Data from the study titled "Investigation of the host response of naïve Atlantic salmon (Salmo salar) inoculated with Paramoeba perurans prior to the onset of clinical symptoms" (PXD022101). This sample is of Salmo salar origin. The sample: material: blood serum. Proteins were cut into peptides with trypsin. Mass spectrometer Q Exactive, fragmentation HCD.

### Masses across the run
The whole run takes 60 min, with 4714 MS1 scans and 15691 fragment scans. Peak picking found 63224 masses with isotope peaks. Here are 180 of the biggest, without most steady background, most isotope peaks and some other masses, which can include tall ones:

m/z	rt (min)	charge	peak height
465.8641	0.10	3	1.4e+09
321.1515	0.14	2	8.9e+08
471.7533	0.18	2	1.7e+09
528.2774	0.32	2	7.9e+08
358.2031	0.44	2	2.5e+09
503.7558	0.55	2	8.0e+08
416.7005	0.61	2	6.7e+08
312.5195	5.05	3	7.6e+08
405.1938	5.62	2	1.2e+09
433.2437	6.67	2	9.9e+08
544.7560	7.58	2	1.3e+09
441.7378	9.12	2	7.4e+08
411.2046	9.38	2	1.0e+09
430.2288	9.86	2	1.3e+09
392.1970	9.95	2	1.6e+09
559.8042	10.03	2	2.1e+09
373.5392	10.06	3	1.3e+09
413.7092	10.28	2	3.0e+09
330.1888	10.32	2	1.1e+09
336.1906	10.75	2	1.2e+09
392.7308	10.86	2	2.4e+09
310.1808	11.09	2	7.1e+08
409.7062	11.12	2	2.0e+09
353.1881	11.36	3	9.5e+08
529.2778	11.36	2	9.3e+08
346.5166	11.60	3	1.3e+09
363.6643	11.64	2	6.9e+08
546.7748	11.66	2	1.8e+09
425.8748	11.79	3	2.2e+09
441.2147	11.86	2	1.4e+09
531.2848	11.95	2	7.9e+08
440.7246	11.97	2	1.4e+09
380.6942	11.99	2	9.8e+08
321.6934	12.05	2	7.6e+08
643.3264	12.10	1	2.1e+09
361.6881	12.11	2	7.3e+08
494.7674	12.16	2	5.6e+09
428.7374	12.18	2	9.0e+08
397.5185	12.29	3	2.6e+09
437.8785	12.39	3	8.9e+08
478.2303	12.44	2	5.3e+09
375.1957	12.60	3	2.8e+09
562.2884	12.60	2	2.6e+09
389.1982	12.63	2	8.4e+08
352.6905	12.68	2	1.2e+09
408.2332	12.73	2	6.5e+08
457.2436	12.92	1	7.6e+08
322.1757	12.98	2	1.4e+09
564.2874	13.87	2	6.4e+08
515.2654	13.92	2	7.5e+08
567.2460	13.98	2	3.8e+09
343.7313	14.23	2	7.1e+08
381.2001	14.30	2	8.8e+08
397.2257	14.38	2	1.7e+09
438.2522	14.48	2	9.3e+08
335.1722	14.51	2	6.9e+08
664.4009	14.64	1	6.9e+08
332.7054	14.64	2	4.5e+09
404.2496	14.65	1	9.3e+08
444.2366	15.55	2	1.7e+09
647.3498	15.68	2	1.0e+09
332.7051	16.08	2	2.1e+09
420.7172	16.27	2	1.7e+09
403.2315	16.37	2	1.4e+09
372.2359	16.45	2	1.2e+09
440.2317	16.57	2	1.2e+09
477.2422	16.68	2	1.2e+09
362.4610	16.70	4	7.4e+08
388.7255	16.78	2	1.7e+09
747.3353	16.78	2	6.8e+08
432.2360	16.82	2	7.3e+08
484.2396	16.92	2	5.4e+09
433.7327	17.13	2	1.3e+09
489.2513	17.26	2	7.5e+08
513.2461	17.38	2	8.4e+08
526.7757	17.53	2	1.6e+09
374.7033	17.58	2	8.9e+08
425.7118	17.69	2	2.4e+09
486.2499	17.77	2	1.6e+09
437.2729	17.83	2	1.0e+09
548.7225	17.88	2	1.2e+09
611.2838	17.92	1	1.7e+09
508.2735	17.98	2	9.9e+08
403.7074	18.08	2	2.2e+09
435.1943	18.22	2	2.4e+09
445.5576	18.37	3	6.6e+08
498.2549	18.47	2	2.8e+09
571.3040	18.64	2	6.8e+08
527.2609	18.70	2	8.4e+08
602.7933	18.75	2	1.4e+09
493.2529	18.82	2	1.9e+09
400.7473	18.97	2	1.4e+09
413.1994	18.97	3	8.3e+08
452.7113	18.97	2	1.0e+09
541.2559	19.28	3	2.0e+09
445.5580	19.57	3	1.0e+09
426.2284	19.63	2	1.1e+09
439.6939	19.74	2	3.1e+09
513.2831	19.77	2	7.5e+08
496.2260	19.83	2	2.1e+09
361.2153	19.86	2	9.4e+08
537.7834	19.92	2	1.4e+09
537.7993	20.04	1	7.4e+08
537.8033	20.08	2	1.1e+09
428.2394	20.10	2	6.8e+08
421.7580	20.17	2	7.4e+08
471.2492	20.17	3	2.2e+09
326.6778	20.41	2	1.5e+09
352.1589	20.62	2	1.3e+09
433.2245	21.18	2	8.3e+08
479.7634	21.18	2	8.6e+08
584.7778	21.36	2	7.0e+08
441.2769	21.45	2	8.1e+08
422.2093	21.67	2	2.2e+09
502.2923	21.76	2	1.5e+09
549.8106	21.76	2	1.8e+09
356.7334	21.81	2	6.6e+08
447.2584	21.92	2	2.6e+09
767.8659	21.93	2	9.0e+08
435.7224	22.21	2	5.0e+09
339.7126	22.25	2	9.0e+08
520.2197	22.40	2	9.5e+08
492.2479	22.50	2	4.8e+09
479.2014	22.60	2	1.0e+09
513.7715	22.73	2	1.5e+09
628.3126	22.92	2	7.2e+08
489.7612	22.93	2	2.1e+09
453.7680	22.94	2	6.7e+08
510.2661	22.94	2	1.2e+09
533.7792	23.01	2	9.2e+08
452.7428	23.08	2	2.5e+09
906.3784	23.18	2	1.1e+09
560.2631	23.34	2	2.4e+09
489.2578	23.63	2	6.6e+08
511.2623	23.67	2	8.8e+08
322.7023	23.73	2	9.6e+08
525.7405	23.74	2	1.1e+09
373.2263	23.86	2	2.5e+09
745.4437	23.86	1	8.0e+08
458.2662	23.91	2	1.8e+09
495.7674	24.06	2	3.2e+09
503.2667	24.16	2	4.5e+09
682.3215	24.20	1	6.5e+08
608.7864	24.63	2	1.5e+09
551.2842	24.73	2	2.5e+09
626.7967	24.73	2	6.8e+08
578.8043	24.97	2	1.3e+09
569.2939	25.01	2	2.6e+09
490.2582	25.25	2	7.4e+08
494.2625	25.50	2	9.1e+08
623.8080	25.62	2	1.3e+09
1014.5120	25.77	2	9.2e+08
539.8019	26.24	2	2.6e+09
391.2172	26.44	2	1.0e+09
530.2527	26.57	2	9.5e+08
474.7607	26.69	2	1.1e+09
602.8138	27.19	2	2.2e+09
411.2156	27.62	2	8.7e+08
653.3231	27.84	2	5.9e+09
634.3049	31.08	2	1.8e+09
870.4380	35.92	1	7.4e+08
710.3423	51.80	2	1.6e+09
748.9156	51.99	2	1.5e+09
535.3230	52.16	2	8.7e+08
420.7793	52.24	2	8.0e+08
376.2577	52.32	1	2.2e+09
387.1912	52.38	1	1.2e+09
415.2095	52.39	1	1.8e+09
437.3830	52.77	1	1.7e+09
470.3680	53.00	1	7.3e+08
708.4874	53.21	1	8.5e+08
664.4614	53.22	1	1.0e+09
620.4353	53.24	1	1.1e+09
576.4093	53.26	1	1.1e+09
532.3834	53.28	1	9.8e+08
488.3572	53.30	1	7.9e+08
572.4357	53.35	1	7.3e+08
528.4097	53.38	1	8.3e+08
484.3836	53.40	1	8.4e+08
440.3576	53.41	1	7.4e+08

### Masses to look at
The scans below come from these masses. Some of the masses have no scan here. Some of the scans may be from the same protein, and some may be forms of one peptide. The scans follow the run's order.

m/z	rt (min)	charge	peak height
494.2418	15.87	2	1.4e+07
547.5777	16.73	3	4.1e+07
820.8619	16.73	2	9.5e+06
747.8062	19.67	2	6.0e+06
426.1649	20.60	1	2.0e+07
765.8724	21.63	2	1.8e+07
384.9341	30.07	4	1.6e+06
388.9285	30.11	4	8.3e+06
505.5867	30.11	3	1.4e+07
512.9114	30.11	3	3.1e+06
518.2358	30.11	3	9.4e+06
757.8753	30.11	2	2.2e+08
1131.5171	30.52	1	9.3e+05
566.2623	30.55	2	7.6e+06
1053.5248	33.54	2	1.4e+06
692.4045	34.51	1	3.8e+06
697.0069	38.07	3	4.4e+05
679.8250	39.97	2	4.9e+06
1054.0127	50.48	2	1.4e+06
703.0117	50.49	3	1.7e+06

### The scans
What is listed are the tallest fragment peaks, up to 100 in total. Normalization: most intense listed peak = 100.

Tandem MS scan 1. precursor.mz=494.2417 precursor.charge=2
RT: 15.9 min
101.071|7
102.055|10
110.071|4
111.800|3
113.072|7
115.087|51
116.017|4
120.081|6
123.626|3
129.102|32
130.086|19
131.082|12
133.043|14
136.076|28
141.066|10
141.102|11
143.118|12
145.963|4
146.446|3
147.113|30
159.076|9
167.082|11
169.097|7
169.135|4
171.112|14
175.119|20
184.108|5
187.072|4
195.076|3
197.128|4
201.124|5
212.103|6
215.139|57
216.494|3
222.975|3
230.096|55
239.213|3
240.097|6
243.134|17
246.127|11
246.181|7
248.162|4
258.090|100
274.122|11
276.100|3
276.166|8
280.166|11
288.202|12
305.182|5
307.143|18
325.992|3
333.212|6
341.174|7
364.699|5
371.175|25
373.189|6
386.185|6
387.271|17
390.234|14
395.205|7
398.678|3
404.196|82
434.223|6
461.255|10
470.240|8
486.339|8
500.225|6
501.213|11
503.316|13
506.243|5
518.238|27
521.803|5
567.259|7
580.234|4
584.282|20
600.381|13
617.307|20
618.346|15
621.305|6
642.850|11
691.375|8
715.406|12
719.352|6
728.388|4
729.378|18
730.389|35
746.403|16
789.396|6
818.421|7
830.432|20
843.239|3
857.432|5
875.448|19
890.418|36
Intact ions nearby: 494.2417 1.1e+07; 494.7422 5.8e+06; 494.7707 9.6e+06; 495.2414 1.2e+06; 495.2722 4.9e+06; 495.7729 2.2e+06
Call: PC[Carbamidomethyl]LVNPC[Carbamidomethyl]K
Reliability: 99%
Protein: Coagulation factor VIIi (f7i, A0ABM3D8P3)
Peaks accounted for: y1 at 147.113 | y2 at 307.143 | y3 at 404.196 | y4 at 518.238 | y5 at 617.307 | y6 at 730.389 | y7 at 890.418 | b2 at 258.090 | b3 at 371.175 | b4 at 470.240 | b5 at 584.282 | y1-H2O at 129.102 | y1-NH3 at 130.086 | y3-H2O at 386.185 | y4-H2O at 500.225 | y4-NH3 at 501.213 | b5-NH3 at 567.259 | a2 at 230.096 | internal C[Carbamidomethyl]LV at 373.189 | imm. C(cam) at 133.043

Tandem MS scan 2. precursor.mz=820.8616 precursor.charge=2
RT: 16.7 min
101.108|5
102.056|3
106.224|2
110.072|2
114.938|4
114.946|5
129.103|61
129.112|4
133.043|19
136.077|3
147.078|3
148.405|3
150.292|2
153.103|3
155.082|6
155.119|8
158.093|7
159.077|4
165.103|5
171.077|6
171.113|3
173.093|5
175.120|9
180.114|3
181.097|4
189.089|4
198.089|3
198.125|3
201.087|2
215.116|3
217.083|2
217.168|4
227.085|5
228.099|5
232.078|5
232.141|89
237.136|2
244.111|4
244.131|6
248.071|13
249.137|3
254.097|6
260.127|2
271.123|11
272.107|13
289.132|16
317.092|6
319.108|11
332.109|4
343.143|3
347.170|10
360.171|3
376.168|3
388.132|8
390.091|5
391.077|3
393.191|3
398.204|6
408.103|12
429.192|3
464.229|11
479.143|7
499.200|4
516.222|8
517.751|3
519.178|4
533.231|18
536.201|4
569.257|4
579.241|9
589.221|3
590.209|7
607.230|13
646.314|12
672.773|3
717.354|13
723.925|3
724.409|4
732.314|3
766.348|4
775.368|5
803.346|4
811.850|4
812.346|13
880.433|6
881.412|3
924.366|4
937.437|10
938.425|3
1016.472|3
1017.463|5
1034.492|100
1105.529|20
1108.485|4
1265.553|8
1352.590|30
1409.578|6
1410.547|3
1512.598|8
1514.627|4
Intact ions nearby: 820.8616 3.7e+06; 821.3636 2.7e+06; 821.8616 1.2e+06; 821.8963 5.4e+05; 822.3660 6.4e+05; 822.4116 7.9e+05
Call: KC[Carbamidomethyl]SC[Carbamidomethyl]APGYALGEDGR
Reliability: 99%
Protein: Coagulation factor VIIi (f7i, A0ABM3D8P3)
Peaks accounted for: y1 at 175.120 | y2 at 232.141 | y3 at 347.170 | y5 at 533.231 | y6 at 646.314 | y7 at 717.354 | y8 at 880.433 | y9 at 937.437 | y10 at 1034.492 | y10++ at 517.751 | y11 at 1105.529 | y12 at 1265.553 | y13 at 1352.590 | y14 at 1512.598 | b2 at 289.132 | b3 at 376.168 | b4 at 536.201 | b5 at 607.230 | b8 at 924.366 | b10 at 1108.485 | b13 at 1409.578 | y1-NH3 at 158.093 | y2-NH3 at 215.116 | y10-H2O at 1016.472 | y10-NH3 at 1017.463 | b2-H2O at 271.123 | b2-NH3 at 272.107 | b4-NH3 at 519.178 | b5-H2O at 589.221 | b5-NH3 at 590.209 | a1 at 101.108 | a5 at 579.241 | precursor-H2O++ at 811.850 | precursor-NH3++ at 812.346 | internal PG at 155.082 | internal LG at 171.113 | internal C[Carbamidomethyl]S at 248.071 | internal SC[Carbamidomethyl]A at 319.108 | internal C[Carbamidomethyl]SC[Carbamidomethyl]-H2O at 390.091 | internal C[Carbamidomethyl]SC[Carbamidomethyl] at 408.103 | imm. E at 102.056 | imm. C(cam) at 133.043 | imm. Y at 136.077

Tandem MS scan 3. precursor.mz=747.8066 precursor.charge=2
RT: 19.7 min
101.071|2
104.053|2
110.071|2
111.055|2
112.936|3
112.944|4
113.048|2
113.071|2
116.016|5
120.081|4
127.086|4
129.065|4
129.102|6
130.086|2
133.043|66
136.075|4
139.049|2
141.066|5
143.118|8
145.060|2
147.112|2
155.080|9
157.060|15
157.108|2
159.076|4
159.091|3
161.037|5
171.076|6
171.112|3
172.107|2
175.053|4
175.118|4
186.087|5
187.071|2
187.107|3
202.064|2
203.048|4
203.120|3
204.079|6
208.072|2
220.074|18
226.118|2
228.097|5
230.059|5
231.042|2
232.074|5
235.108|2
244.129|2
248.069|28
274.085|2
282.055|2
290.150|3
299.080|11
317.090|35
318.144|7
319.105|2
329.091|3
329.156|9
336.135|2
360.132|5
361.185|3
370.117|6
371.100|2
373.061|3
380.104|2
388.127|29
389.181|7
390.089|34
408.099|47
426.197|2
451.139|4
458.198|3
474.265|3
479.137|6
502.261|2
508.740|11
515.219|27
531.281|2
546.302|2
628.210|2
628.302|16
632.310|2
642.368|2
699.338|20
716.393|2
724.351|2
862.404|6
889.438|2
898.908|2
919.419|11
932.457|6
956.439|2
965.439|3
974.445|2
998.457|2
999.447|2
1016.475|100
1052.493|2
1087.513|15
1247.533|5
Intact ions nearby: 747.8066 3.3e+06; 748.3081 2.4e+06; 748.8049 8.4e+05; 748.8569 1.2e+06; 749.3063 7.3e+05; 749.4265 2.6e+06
Call: C[Carbamidomethyl]SC[Carbamidomethyl]APGYALGED[Dehydrated]GR
Reliability: 85%
Protein: Coagulation factor VIIi (f7i, A0ABM3D8P3)
Peaks accounted for: y1 at 175.118 | y3 at 329.156 | y4 at 458.198 | y5 at 515.219 | y6 at 628.302 | y7 at 699.338 | y8 at 862.404 | y9 at 919.419 | y10 at 1016.475 | y10++ at 508.740 | y11 at 1087.513 | y12 at 1247.533 | b2 at 248.069 | b3 at 408.099 | b4 at 479.137 | y1-H2O at 157.108 | y10-H2O at 998.457 | y10-NH3 at 999.447 | b2-H2O at 230.059 | b3-H2O at 390.089 | a1 at 133.043 | a2 at 220.074 | a3 at 380.104 | a4 at 451.139 | internal PG-CO at 127.086 | internal LG-CO at 143.118 | internal PG at 155.080 | internal GE-CO at 159.076 | internal LG at 171.112 | internal GE at 187.071 | internal C[Carbamidomethyl]A-CO at 204.079 | internal APG at 226.118 | internal C[Carbamidomethyl]A at 232.074 | internal YA at 235.108 | internal PGY at 318.144 | internal SC[Carbamidomethyl]A at 319.105 | internal APGY at 389.181 | internal PGYAL at 502.261 | imm. Y at 136.075

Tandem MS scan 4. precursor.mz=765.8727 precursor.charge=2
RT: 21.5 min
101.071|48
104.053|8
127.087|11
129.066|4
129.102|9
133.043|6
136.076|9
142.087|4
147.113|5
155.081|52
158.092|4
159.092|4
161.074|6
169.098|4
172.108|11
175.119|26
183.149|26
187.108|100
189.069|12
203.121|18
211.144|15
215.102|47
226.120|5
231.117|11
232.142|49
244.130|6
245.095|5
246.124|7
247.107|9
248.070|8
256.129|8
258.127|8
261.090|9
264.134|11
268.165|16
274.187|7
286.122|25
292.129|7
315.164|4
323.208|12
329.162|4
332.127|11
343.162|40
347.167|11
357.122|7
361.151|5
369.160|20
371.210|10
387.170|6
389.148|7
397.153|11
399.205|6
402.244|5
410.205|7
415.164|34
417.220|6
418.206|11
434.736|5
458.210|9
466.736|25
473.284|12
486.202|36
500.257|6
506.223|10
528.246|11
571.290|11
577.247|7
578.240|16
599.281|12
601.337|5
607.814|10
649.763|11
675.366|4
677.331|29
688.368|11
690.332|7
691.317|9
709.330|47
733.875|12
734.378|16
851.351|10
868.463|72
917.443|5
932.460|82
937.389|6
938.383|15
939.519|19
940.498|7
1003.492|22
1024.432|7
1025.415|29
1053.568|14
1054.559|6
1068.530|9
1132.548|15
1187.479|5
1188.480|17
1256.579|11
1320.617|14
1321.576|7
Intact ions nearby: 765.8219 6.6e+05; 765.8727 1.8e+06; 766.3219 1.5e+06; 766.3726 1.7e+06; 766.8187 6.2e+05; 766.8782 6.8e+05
Call: IPGMEAPM[Oxidation]SQAQVR
Reliability: 99%
Protein: Coagulation factor VIIi (f7i, A0ABM3D8P3)
Peaks accounted for: y1 at 175.119 | y2 at 274.187 | y3 at 402.244 | y4 at 473.284 | y5 at 601.337 | y6 at 688.368 | y7++ at 418.206 | y8 at 932.460 | y8++ at 466.736 | y9 at 1003.492 | y10 at 1132.548 | y12 at 1320.617 | y13++ at 709.330 | b2 at 211.144 | b3 at 268.165 | b4 at 399.205 | b5 at 528.246 | b6 at 599.281 | y1-NH3 at 158.092 | y8-CH4SO at 868.463 | y8-CH4SO++ at 434.736 | y13-CH4SO++ at 677.331 | a2 at 183.149 | a4 at 371.210 | a6 at 571.290 | precursor-CH4SO++ at 733.875 | internal PGM at 286.122 | internal MEA at 332.127 | internal GMEA at 389.148 | internal PGME at 415.164 | internal PGMEA at 486.202 | imm. Q at 101.071 | imm. M at 104.053 | precursor-CH4SO++ isotope at 734.378
Probably mixed in: DVQYSSC[Carbamidomethyl]LC[Carbamidomethyl]ANGR [z=2] - b2 at 215.102 | y2 at 232.142 | b3 at 343.162 | y4 at 417.220 | b4 at 506.223 | y5 at 577.247 | y6 at 690.332 | y8 at 937.389 | y9 at 1024.432

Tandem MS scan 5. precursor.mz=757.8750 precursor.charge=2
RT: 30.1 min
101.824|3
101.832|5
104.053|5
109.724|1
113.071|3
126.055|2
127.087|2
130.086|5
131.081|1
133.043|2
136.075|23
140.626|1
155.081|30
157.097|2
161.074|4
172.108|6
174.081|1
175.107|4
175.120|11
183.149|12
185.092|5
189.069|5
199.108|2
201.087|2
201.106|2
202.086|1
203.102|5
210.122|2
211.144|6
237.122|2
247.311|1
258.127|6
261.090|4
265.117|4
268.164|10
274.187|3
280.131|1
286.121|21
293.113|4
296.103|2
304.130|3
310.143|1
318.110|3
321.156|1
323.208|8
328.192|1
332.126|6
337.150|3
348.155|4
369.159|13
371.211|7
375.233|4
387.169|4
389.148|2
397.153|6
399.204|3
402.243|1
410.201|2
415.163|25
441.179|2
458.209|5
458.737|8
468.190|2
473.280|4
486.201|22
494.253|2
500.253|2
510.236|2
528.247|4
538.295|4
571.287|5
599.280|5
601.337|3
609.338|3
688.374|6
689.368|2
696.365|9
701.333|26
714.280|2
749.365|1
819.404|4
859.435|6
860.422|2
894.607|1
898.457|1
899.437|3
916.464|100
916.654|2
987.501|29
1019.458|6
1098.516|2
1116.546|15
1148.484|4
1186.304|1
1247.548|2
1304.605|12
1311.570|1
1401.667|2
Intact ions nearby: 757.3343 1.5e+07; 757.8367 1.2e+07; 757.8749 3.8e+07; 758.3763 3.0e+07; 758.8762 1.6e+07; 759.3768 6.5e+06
Against scan 4, the neutral mass is about 16.00 Da lighter. Shared peaks include that scan's b5, b6, y1, y2, y3, y4, y5 and y6. Shifted by that mass, divided by the ion's charge: that scan's y8 to 916.464, y8++ to 458.737, y9 to 987.501, y10 to 1116.546, y12 to 1304.605.
Call: IPGMEAPMSQAQVR
Reliability: 99%
Protein: Coagulation factor VIIi (f7i, A0ABM3D8P3)
Peaks accounted for: y1 at 175.120 | y2 at 274.187 | y3 at 402.243 | y4 at 473.280 | y5 at 601.337 | y6 at 688.374 | y7 at 819.404 | y8 at 916.464 | y8++ at 458.737 | y9 at 987.501 | y9++ at 494.253 | y10 at 1116.546 | y12 at 1304.605 | y13 at 1401.667 | y13++ at 701.333 | b2 at 211.144 | b3 at 268.164 | b4 at 399.204 | b5 at 528.247 | b6 at 599.280 | y8-H2O at 898.457 | y8-NH3 at 899.437 | y10-H2O at 1098.516 | b5-H2O at 510.236 | a2 at 183.149 | a4 at 371.211 | a5 at 500.253 | a6 at 571.287 | precursor-NH3++ at 749.365 | internal PG-CO at 127.087 | internal PG at 155.081 | internal GM-CO at 161.074 | internal GM at 189.069 | internal EA at 201.087 | internal ME at 261.090 | internal PGM at 286.121 | internal GME at 318.110 | internal MEA at 332.126 | internal APMS at 387.169 | internal GMEA at 389.148 | internal PGME at 415.163 | internal PGMEA at 486.201 | imm. M at 104.053
Probably mixed in: TTYEC[Carbamidomethyl]YSAYSLR [z=2] - b2 at 203.102 | y3 at 375.233 | y4 at 538.295 | y5 at 609.338 | y6 at 696.365 | y8 at 1019.458 | y10 at 1311.570

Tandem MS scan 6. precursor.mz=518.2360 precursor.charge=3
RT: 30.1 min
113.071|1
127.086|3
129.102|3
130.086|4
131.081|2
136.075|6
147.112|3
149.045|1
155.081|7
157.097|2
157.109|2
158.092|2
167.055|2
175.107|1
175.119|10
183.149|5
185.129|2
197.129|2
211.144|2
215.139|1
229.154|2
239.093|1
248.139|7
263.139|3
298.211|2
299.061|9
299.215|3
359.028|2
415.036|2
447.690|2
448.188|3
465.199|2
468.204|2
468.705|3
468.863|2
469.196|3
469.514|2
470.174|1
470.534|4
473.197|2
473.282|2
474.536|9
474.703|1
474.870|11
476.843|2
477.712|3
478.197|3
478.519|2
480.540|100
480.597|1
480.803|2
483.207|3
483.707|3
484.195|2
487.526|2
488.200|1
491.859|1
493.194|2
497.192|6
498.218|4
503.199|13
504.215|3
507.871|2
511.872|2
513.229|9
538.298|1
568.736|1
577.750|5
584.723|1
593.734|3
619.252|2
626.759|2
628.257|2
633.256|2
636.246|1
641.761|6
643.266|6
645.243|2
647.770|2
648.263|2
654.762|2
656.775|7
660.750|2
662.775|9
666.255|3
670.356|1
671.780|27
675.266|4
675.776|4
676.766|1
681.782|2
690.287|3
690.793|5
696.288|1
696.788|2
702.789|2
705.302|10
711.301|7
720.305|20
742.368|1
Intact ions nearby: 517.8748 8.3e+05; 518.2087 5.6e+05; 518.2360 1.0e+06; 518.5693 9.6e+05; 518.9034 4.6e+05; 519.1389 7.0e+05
Call: no reliable match

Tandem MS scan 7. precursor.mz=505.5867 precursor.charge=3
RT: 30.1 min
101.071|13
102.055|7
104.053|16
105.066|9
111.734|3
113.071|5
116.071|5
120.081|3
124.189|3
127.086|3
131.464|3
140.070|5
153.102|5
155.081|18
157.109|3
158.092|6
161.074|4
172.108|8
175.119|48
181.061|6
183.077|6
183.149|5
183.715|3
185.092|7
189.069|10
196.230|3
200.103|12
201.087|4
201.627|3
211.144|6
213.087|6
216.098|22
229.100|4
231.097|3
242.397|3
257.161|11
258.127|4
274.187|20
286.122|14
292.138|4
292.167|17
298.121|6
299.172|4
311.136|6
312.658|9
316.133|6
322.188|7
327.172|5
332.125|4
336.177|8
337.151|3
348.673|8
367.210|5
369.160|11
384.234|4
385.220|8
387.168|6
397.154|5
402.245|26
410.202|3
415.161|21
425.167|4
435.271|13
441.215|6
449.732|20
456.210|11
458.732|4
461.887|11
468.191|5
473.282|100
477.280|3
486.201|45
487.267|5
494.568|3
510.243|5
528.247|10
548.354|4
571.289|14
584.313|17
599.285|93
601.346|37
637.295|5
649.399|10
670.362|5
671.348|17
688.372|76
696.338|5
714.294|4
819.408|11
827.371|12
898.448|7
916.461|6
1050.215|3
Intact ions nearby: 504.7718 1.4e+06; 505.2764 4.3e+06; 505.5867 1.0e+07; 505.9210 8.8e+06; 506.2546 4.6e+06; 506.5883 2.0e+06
The same neutral mass as scan 5, in a different charge state and at about the same time. Recurring here: scan 5's y2, y3, y4, y5, y6, y7, y8 and y8++.
Call: IPGMEAPMSQAQVR
Reliability: 99%
Protein: Coagulation factor VIIi (f7i, A0ABM3D8P3)
Peaks accounted for: y1 at 175.119 | y2 at 274.187 | y3 at 402.245 | y3++ at 201.627 | y4 at 473.282 | y5 at 601.346 | y6 at 688.372 | y7 at 819.408 | y8 at 916.461 | y8++ at 458.732 | b2 at 211.144 | b5 at 528.247 | b6 at 599.285 | b7 at 696.338 | b8 at 827.371 | y1-H2O at 157.109 | y1-NH3 at 158.092 | y2-NH3 at 257.161 | y3-H2O at 384.234 | y3-NH3 at 385.220 | y5-NH3 at 584.313 | y6-H2O at 670.362 | y6-NH3 at 671.348 | y6-NH3++ at 336.177 | y8-H2O at 898.448 | y8-H2O++ at 449.732 | b5-H2O at 510.243 | a2 at 183.149 | a6 at 571.289 | internal PG-CO at 127.086 | internal PG at 155.081 | internal GM-CO at 161.074 | internal QA-CO at 172.108 | internal EA-H2O at 183.077 | internal GM at 189.069 | internal QA at 200.103 | internal EA at 201.087 | internal SQ at 216.098 | internal PM at 229.100 | internal PGM at 286.122 | internal PMS-H2O at 298.121 | internal AQV at 299.172 | internal PMS at 316.133 | internal MEA at 332.125 | internal APMS at 387.168 | internal PGME at 415.161 | internal PGMEA at 486.201 | imm. Q at 101.071 | imm. E at 102.055 | imm. M at 104.053

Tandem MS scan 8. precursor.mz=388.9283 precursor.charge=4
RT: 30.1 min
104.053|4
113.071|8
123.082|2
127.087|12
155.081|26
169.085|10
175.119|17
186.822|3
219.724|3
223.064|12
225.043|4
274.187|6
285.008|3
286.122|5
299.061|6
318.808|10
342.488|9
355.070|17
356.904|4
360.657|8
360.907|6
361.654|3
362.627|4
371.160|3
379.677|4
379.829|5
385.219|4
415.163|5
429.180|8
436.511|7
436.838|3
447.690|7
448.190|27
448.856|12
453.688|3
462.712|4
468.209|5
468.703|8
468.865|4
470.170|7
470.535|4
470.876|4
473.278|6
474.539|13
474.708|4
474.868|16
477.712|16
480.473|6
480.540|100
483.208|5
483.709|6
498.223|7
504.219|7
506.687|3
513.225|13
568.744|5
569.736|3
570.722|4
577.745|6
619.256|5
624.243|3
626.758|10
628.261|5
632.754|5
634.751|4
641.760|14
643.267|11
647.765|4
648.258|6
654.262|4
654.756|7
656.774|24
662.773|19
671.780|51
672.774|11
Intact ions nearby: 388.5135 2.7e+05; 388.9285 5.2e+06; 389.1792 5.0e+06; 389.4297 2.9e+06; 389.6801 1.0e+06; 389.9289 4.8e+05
Call: no reliable match

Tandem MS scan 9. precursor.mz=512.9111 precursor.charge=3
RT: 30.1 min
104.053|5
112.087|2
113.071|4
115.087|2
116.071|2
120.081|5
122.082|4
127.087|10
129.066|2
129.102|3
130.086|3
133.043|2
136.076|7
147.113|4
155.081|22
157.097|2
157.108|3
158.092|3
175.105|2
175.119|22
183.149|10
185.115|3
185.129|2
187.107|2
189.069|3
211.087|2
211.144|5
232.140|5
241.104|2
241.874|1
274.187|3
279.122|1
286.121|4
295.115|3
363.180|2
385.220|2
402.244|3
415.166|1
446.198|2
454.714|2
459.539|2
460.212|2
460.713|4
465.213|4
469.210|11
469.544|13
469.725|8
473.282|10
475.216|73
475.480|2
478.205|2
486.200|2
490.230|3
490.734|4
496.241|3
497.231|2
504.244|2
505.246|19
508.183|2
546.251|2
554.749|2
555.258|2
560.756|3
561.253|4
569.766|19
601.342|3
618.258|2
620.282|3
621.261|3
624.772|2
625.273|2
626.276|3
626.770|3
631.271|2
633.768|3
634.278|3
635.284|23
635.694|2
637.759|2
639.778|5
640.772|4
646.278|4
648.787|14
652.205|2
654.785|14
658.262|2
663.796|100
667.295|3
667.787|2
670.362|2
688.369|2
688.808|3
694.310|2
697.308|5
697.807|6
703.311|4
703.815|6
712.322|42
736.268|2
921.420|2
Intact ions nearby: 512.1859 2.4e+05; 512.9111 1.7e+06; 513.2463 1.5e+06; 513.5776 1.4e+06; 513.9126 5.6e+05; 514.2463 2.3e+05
Relative to scan 7, the neutral mass is about 21.97 Da heavier. Shared peaks include scan 7's b2, y1, y2, y3, y4, y5 and y6. Shifted by that mass: that scan's b6 to 621.261.
Call: IPGMEAPMSQAQVR with a sodium ion in place of a proton (+21.982 Da) (unlocalised)
Reliability: 90%
Protein: Coagulation factor VIIi (f7i, A0ABM3D8P3)
Peaks accounted for: y1 at 175.119 | y2 at 274.187 | y3 at 402.244 | y4 at 473.282 | y5 at 601.342 | y6 at 688.369 | y10++ at 569.766 | y11++ at 635.284 | y12++ at 663.796 | y13++ at 712.322 | y13+++ at 475.216 | b2 at 211.144 | b6 at 621.261 | y1-H2O at 157.108 | y1-NH3 at 158.092 | y3-NH3 at 385.220 | y6-H2O at 670.362 | y10-H2O++ at 560.756 | y10-NH3++ at 561.253 | y11-H2O++ at 626.276 | y11-NH3++ at 626.770 | y12-H2O++ at 654.785 | y13-H2O++ at 703.311 | y13-NH3++ at 703.815 | a2 at 183.149 | internal PG-CO at 127.087 | internal PG at 155.081 | internal GM at 189.069 | internal PGM at 286.121 | internal PGME[Cation:Na]A at 508.183 | imm. M at 104.053 | imm. R-NH3 at 112.087

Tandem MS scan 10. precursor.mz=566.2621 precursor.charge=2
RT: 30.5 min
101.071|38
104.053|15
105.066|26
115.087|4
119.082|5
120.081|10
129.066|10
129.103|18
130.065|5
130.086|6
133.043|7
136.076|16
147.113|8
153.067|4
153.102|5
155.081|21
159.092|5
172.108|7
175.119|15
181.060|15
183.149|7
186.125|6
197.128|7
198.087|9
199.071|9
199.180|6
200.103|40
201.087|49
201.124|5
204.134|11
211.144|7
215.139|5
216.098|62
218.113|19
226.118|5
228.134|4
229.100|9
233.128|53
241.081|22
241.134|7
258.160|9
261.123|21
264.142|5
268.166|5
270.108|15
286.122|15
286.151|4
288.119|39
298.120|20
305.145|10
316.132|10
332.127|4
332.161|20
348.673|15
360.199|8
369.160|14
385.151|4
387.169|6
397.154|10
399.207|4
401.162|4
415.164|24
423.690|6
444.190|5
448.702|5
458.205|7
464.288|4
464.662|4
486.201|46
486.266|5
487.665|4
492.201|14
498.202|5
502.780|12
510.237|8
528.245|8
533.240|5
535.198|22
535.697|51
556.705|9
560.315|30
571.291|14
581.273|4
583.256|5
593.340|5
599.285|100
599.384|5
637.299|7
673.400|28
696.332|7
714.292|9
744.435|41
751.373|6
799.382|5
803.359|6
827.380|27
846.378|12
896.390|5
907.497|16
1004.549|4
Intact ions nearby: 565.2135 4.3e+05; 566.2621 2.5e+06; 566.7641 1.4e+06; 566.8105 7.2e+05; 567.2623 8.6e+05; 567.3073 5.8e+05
Against scan 5, the neutral mass is about 383.23 Da lighter. Recurring here: that scan's b2, b3, b4, b5 and b6. Shifted by that mass: that scan's y5 to 218.113 (y2 here), y6 to 305.145 (y3 here), y8 to 533.240 (y5 here).
Call: IPGMEAPMSQA
Reliability: 99%
Protein: Coagulation factor VIIi (f7i, A0ABM3D8P3)
Peaks accounted for: y2 at 218.113 | y3 at 305.145 | y5 at 533.240 | b2 at 211.144 | b3 at 268.166 | b4 at 399.207 | b5 at 528.245 | b6 at 599.285 | b7 at 696.332 | b8 at 827.380 | y2-H2O at 200.103 | y2-NH3 at 201.087 | y3-NH3 at 288.119 | b5-H2O at 510.237 | b6-H2O at 581.273 | a2 at 183.149 | a6 at 571.291 | a8 at 799.382 | internal PGM at 286.122 | internal PMS-H2O at 298.120 | internal PMS at 316.132 | internal MEA at 332.127 | internal APMS at 387.169 | internal PGME at 415.164 | internal PMSQ at 444.190 | internal PGMEA at 486.201 | internal PGMEAP at 583.256 | imm. Q at 101.071 | imm. M at 104.053

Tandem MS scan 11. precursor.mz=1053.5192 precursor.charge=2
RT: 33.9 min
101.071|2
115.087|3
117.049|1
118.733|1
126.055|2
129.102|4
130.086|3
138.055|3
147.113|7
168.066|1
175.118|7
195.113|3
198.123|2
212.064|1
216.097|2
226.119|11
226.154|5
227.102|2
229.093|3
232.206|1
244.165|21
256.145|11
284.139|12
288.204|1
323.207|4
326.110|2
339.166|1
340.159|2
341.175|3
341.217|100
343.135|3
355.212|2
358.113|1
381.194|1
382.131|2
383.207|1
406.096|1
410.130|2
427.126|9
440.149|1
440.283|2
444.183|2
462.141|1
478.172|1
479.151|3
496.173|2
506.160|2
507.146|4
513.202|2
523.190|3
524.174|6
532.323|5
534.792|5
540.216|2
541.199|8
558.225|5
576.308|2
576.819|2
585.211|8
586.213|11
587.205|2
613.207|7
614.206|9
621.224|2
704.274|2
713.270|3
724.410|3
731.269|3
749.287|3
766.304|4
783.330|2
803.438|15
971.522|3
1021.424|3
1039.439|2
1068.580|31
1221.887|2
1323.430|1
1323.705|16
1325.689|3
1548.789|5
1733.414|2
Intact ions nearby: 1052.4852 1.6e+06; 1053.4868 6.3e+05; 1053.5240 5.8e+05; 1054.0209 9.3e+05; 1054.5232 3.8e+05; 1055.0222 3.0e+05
Call: TNGGNNPQPGTPPAPSSPFLR
Reliability: 99%
Protein: Coagulation factor VIIi (f7i, A0ABM3D8P3)
Peaks accounted for: y1 at 175.118 | y2 at 288.204 | y4 at 532.323 | y7 at 803.438 | y9 at 971.522 | y10 at 1068.580 | y10++ at 534.792 | y13 at 1323.705 | b2 at 216.097 | b5 at 444.183 | b6 at 558.225 | b8 at 783.330 | y11-H2O++ at 576.308 | b6-H2O at 540.216 | b6-NH3 at 541.199 | b8-NH3 at 766.304 | b11-NH3 at 1021.424 | internal NGG at 229.093 | internal NPQ at 340.159 | internal NGGN at 343.135 | imm. Q at 101.071

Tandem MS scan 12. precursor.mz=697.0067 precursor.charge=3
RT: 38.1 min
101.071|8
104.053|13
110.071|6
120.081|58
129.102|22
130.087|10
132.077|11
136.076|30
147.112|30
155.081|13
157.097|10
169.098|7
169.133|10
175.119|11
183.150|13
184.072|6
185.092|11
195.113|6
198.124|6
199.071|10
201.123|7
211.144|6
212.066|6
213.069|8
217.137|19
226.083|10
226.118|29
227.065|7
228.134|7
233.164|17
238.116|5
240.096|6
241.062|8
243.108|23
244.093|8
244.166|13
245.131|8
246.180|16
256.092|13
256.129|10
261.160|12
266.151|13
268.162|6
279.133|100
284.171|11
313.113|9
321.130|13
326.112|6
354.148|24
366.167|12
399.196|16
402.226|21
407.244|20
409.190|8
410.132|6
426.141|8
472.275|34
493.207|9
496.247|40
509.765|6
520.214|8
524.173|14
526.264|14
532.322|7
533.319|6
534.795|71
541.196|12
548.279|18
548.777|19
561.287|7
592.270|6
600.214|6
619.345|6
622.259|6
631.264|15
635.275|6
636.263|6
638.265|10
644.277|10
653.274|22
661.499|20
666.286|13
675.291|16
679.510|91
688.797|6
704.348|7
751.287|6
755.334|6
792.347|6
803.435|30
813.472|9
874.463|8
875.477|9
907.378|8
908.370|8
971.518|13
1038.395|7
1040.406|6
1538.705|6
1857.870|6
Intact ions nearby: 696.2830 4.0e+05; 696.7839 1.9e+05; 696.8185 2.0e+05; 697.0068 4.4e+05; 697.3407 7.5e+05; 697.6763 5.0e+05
Compared with scan 11, the neutral mass is about 17.03 Da lighter. Shared peaks include that scan's y1, y4, y7, y9 and y10++. Moved by the same mass: scan 11's b2 to 199.071, b6 to 541.196.
Call: TN[Ammonia-loss]GGNNPQPGTPPAPSSPFLR
Reliability: 70%
Protein: Coagulation factor VIIi (f7i, A0ABM3D8P3), if the peptide is right
Peaks accounted for: y1 at 175.119 | y4 at 532.322 | y5 at 619.345 | y7 at 803.435 | y7++ at 402.226 | y8 at 874.463 | y9 at 971.518 | y10++ at 534.795 | b2 at 199.071 | b3 at 256.092 | b4 at 313.113 | b6 at 541.196 | b7 at 638.265 | b5-NH3 at 410.132 | b6-NH3 at 524.173 | internal N[Ammonia-loss]GG at 212.066 | internal PGT-H2O at 238.116 | internal PGT at 256.129 | internal PPA at 266.151 | imm. Q at 101.071 | imm. F at 120.081

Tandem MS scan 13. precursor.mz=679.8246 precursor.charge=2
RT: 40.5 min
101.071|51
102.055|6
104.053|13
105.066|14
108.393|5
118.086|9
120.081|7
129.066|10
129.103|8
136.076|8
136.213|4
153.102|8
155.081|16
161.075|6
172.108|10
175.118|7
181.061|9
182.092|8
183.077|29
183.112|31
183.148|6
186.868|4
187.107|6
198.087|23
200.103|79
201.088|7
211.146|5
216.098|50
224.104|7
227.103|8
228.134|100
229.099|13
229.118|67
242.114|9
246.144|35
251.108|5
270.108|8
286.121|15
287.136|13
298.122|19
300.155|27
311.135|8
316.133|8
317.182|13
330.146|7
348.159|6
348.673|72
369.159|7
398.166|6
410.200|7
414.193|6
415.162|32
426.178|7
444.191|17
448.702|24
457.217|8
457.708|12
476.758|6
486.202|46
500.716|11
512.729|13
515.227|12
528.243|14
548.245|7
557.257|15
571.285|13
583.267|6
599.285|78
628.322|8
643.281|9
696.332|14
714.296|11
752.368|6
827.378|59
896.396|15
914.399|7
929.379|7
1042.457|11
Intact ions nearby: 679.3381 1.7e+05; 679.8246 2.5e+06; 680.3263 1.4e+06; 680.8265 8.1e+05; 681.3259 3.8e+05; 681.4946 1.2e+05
Against scan 5, this peptide measures about 156.10 Da lighter. The peaks in common include that scan's b2, b5 and b6. Moved by the same mass: scan 5's y2 to 118.086 (y1 here), y3 to 246.144 (y2 here), y4 to 317.182 (y3 here).
Call: IPGMEAPMSQAQV
Reliability: 98%
Protein: Coagulation factor VIIi (f7i, A0ABM3D8P3)
Peaks accounted for: y1 at 118.086 | y2 at 246.144 | y3 at 317.182 | b2 at 211.146 | b5 at 528.243 | b6 at 599.285 | b7 at 696.332 | b8 at 827.378 | b9 at 914.399 | b10 at 1042.457 | y2-H2O at 228.134 | y2-NH3 at 229.118 | y3-NH3 at 300.155 | b9-H2O at 896.396 | a2 at 183.148 | internal PGM at 286.121 | internal SQA at 287.136 | internal PMS-H2O at 298.122 | internal PMS at 316.133 | internal PGME at 415.162 | internal PMSQ at 444.191 | internal PGMEA at 486.202 | internal PMSQA at 515.227 | internal PMSQAQ at 643.281 | imm. Q at 101.071 | imm. E at 102.055 | imm. M at 104.053

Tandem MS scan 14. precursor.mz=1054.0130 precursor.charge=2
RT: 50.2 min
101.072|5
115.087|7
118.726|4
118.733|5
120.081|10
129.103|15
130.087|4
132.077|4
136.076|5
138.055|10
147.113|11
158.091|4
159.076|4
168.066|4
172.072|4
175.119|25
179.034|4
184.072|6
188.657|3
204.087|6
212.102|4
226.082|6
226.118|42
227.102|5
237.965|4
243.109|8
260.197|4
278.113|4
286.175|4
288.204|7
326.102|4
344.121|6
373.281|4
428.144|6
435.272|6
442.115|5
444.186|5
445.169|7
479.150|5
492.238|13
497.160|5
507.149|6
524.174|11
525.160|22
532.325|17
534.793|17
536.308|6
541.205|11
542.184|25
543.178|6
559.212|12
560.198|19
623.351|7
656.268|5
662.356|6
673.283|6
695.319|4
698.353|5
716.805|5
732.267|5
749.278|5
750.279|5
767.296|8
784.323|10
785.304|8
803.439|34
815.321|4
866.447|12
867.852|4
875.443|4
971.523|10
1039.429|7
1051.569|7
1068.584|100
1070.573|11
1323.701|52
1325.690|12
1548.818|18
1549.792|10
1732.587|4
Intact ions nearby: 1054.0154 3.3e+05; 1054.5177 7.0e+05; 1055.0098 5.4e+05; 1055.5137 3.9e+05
Against scan 11, the neutral mass is about 0.99 Da heavier. The peaks in common include scan 11's y1, y2, y4, y7, y9, y10, y10++ and y13. Moved by the same mass: that scan's b5 to 445.169, b6 to 559.212, b8 to 784.323.
Call: TN[Deamidated]GGNNPQPGTPPAPSSPFLR
Reliability: 90%
Protein: Coagulation factor VIIi (f7i, A0ABM3D8P3)
Peaks accounted for: y1 at 175.119 | y2 at 288.204 | y3 at 435.272 | y4 at 532.325 | y7 at 803.439 | y9 at 971.523 | y10 at 1068.584 | y10++ at 534.793 | y13 at 1323.701 | y13++ at 662.356 | y15 at 1548.818 | b5 at 445.169 | b6 at 559.212 | b7 at 656.268 | b8 at 784.323 | y1-NH3 at 158.091 | y10-NH3 at 1051.569 | b5-NH3 at 428.144 | b6-H2O at 541.205 | b6-NH3 at 542.184 | b8-NH3 at 767.296 | internal GT at 159.076 | internal GN at 172.072 | internal NP at 212.102 | internal PQ at 226.118 | internal N[Deamidated]GGN at 344.121 | imm. Q at 101.072 | imm. F at 120.081

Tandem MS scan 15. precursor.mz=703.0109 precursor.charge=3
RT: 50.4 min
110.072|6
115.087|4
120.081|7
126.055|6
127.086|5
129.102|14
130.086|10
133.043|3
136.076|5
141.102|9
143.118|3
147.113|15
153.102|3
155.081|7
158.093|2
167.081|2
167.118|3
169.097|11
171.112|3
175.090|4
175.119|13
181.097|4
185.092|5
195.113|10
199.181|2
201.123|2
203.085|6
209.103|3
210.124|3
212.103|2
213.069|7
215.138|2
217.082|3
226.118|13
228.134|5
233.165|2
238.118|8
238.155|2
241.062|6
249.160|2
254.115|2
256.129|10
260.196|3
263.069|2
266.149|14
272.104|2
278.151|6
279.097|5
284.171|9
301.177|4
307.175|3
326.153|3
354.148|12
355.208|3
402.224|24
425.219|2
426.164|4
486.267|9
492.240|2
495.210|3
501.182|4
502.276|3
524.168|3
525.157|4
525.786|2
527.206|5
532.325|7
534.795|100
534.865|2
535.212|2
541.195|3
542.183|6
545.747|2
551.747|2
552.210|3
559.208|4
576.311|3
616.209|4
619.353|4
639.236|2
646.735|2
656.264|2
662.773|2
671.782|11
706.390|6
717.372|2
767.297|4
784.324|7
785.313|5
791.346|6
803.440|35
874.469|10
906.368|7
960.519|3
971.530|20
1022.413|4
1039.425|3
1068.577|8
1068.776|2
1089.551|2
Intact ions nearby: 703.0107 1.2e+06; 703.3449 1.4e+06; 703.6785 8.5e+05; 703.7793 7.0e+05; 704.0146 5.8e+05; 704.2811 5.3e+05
The same neutral mass as scan 14, in a different charge state and at about the same time. Shared peaks include that scan's b7, b8, y1, y4, y7, y9, y10 and y10++.
Call: TN[Deamidated]GGNNPQPGTPPAPSSPFLR
Reliability: 90%
Protein: Coagulation factor VIIi (f7i, A0ABM3D8P3)
Peaks accounted for: y1 at 175.119 | y4 at 532.325 | y5 at 619.353 | y6 at 706.390 | y7 at 803.440 | y7++ at 402.224 | y8 at 874.469 | y9 at 971.530 | y9++ at 486.267 | y10 at 1068.577 | y10++ at 534.795 | b2 at 217.082 | b6 at 559.208 | b7 at 656.264 | b8 at 784.324 | b11 at 1039.425 | y1-NH3 at 158.093 | y5-H2O++ at 301.177 | y10-H2O++ at 525.786 | y11-H2O++ at 576.311 | y14-H2O++ at 717.372 | b6-H2O at 541.195 | b6-NH3 at 542.183 | b7-NH3 at 639.236 | b8-NH3 at 767.297 | b11-NH3 at 1022.413 | internal PG-CO at 127.086 | internal PA-CO at 141.102 | internal PG at 155.081 | internal PS-H2O at 167.081 | internal PP-CO at 167.118 | internal PA at 169.097 | internal PS at 185.092 | internal PP at 195.113 | internal NP at 212.103 | internal PQ at 226.118 | internal PGT-H2O at 238.118 | internal PGT at 256.129 | internal PPA at 266.149 | imm. F at 120.081

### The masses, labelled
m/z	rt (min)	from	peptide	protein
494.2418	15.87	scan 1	PC[Carbamidomethyl]LVNPC[Carbamidomethyl]K	f7i
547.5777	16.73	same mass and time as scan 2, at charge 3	KC[Carbamidomethyl]SC[Carbamidomethyl]APGYALGEDGR	f7i
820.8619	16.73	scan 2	KC[Carbamidomethyl]SC[Carbamidomethyl]APGYALGEDGR	f7i
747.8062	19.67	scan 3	C[Carbamidomethyl]SC[Carbamidomethyl]APGYALGED[Dehydrated]GR	f7i
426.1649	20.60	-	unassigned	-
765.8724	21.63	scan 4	IPGMEAPM[Oxidation]SQAQVR	f7i
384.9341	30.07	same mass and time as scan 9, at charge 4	IPGMEAPMSQAQVR and a sodium ion in place of a proton (+21.982 Da), position not fixed by the fragments	f7i
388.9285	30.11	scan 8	unassigned	-
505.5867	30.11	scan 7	IPGMEAPMSQAQVR	f7i
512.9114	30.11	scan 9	IPGMEAPMSQAQVR plus a sodium ion in place of a proton (+21.982 Da), site not determined	f7i
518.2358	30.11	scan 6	unassigned	-
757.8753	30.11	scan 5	IPGMEAPMSQAQVR	f7i
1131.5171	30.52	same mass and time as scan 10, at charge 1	IPGMEAPMSQA	f7i
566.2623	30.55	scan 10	IPGMEAPMSQA	f7i
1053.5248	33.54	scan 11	TNGGNNPQPGTPPAPSSPFLR	f7i
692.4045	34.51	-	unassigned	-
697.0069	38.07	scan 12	TN[Ammonia-loss]GGNNPQPGTPPAPSSPFLR (uncertain)	f7i, if the peptide is right
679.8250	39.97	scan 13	IPGMEAPMSQAQV	f7i
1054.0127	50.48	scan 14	TN[Deamidated]GGNNPQPGTPPAPSSPFLR	f7i
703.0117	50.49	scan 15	TN[Deamidated]GGNNPQPGTPPAPSSPFLR	f7i

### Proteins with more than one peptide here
- Scans 1, 2, 3, 4, 5, 7, 9, 10, 11, 13, 14 and 15: 7 peptides of Coagulation factor VIIi (f7i, A0ABM3D8P3). These scans cover residues 86-93, 147-161, 174-187 and 322-342 of its 480 residues. Scan 12 may belong here too.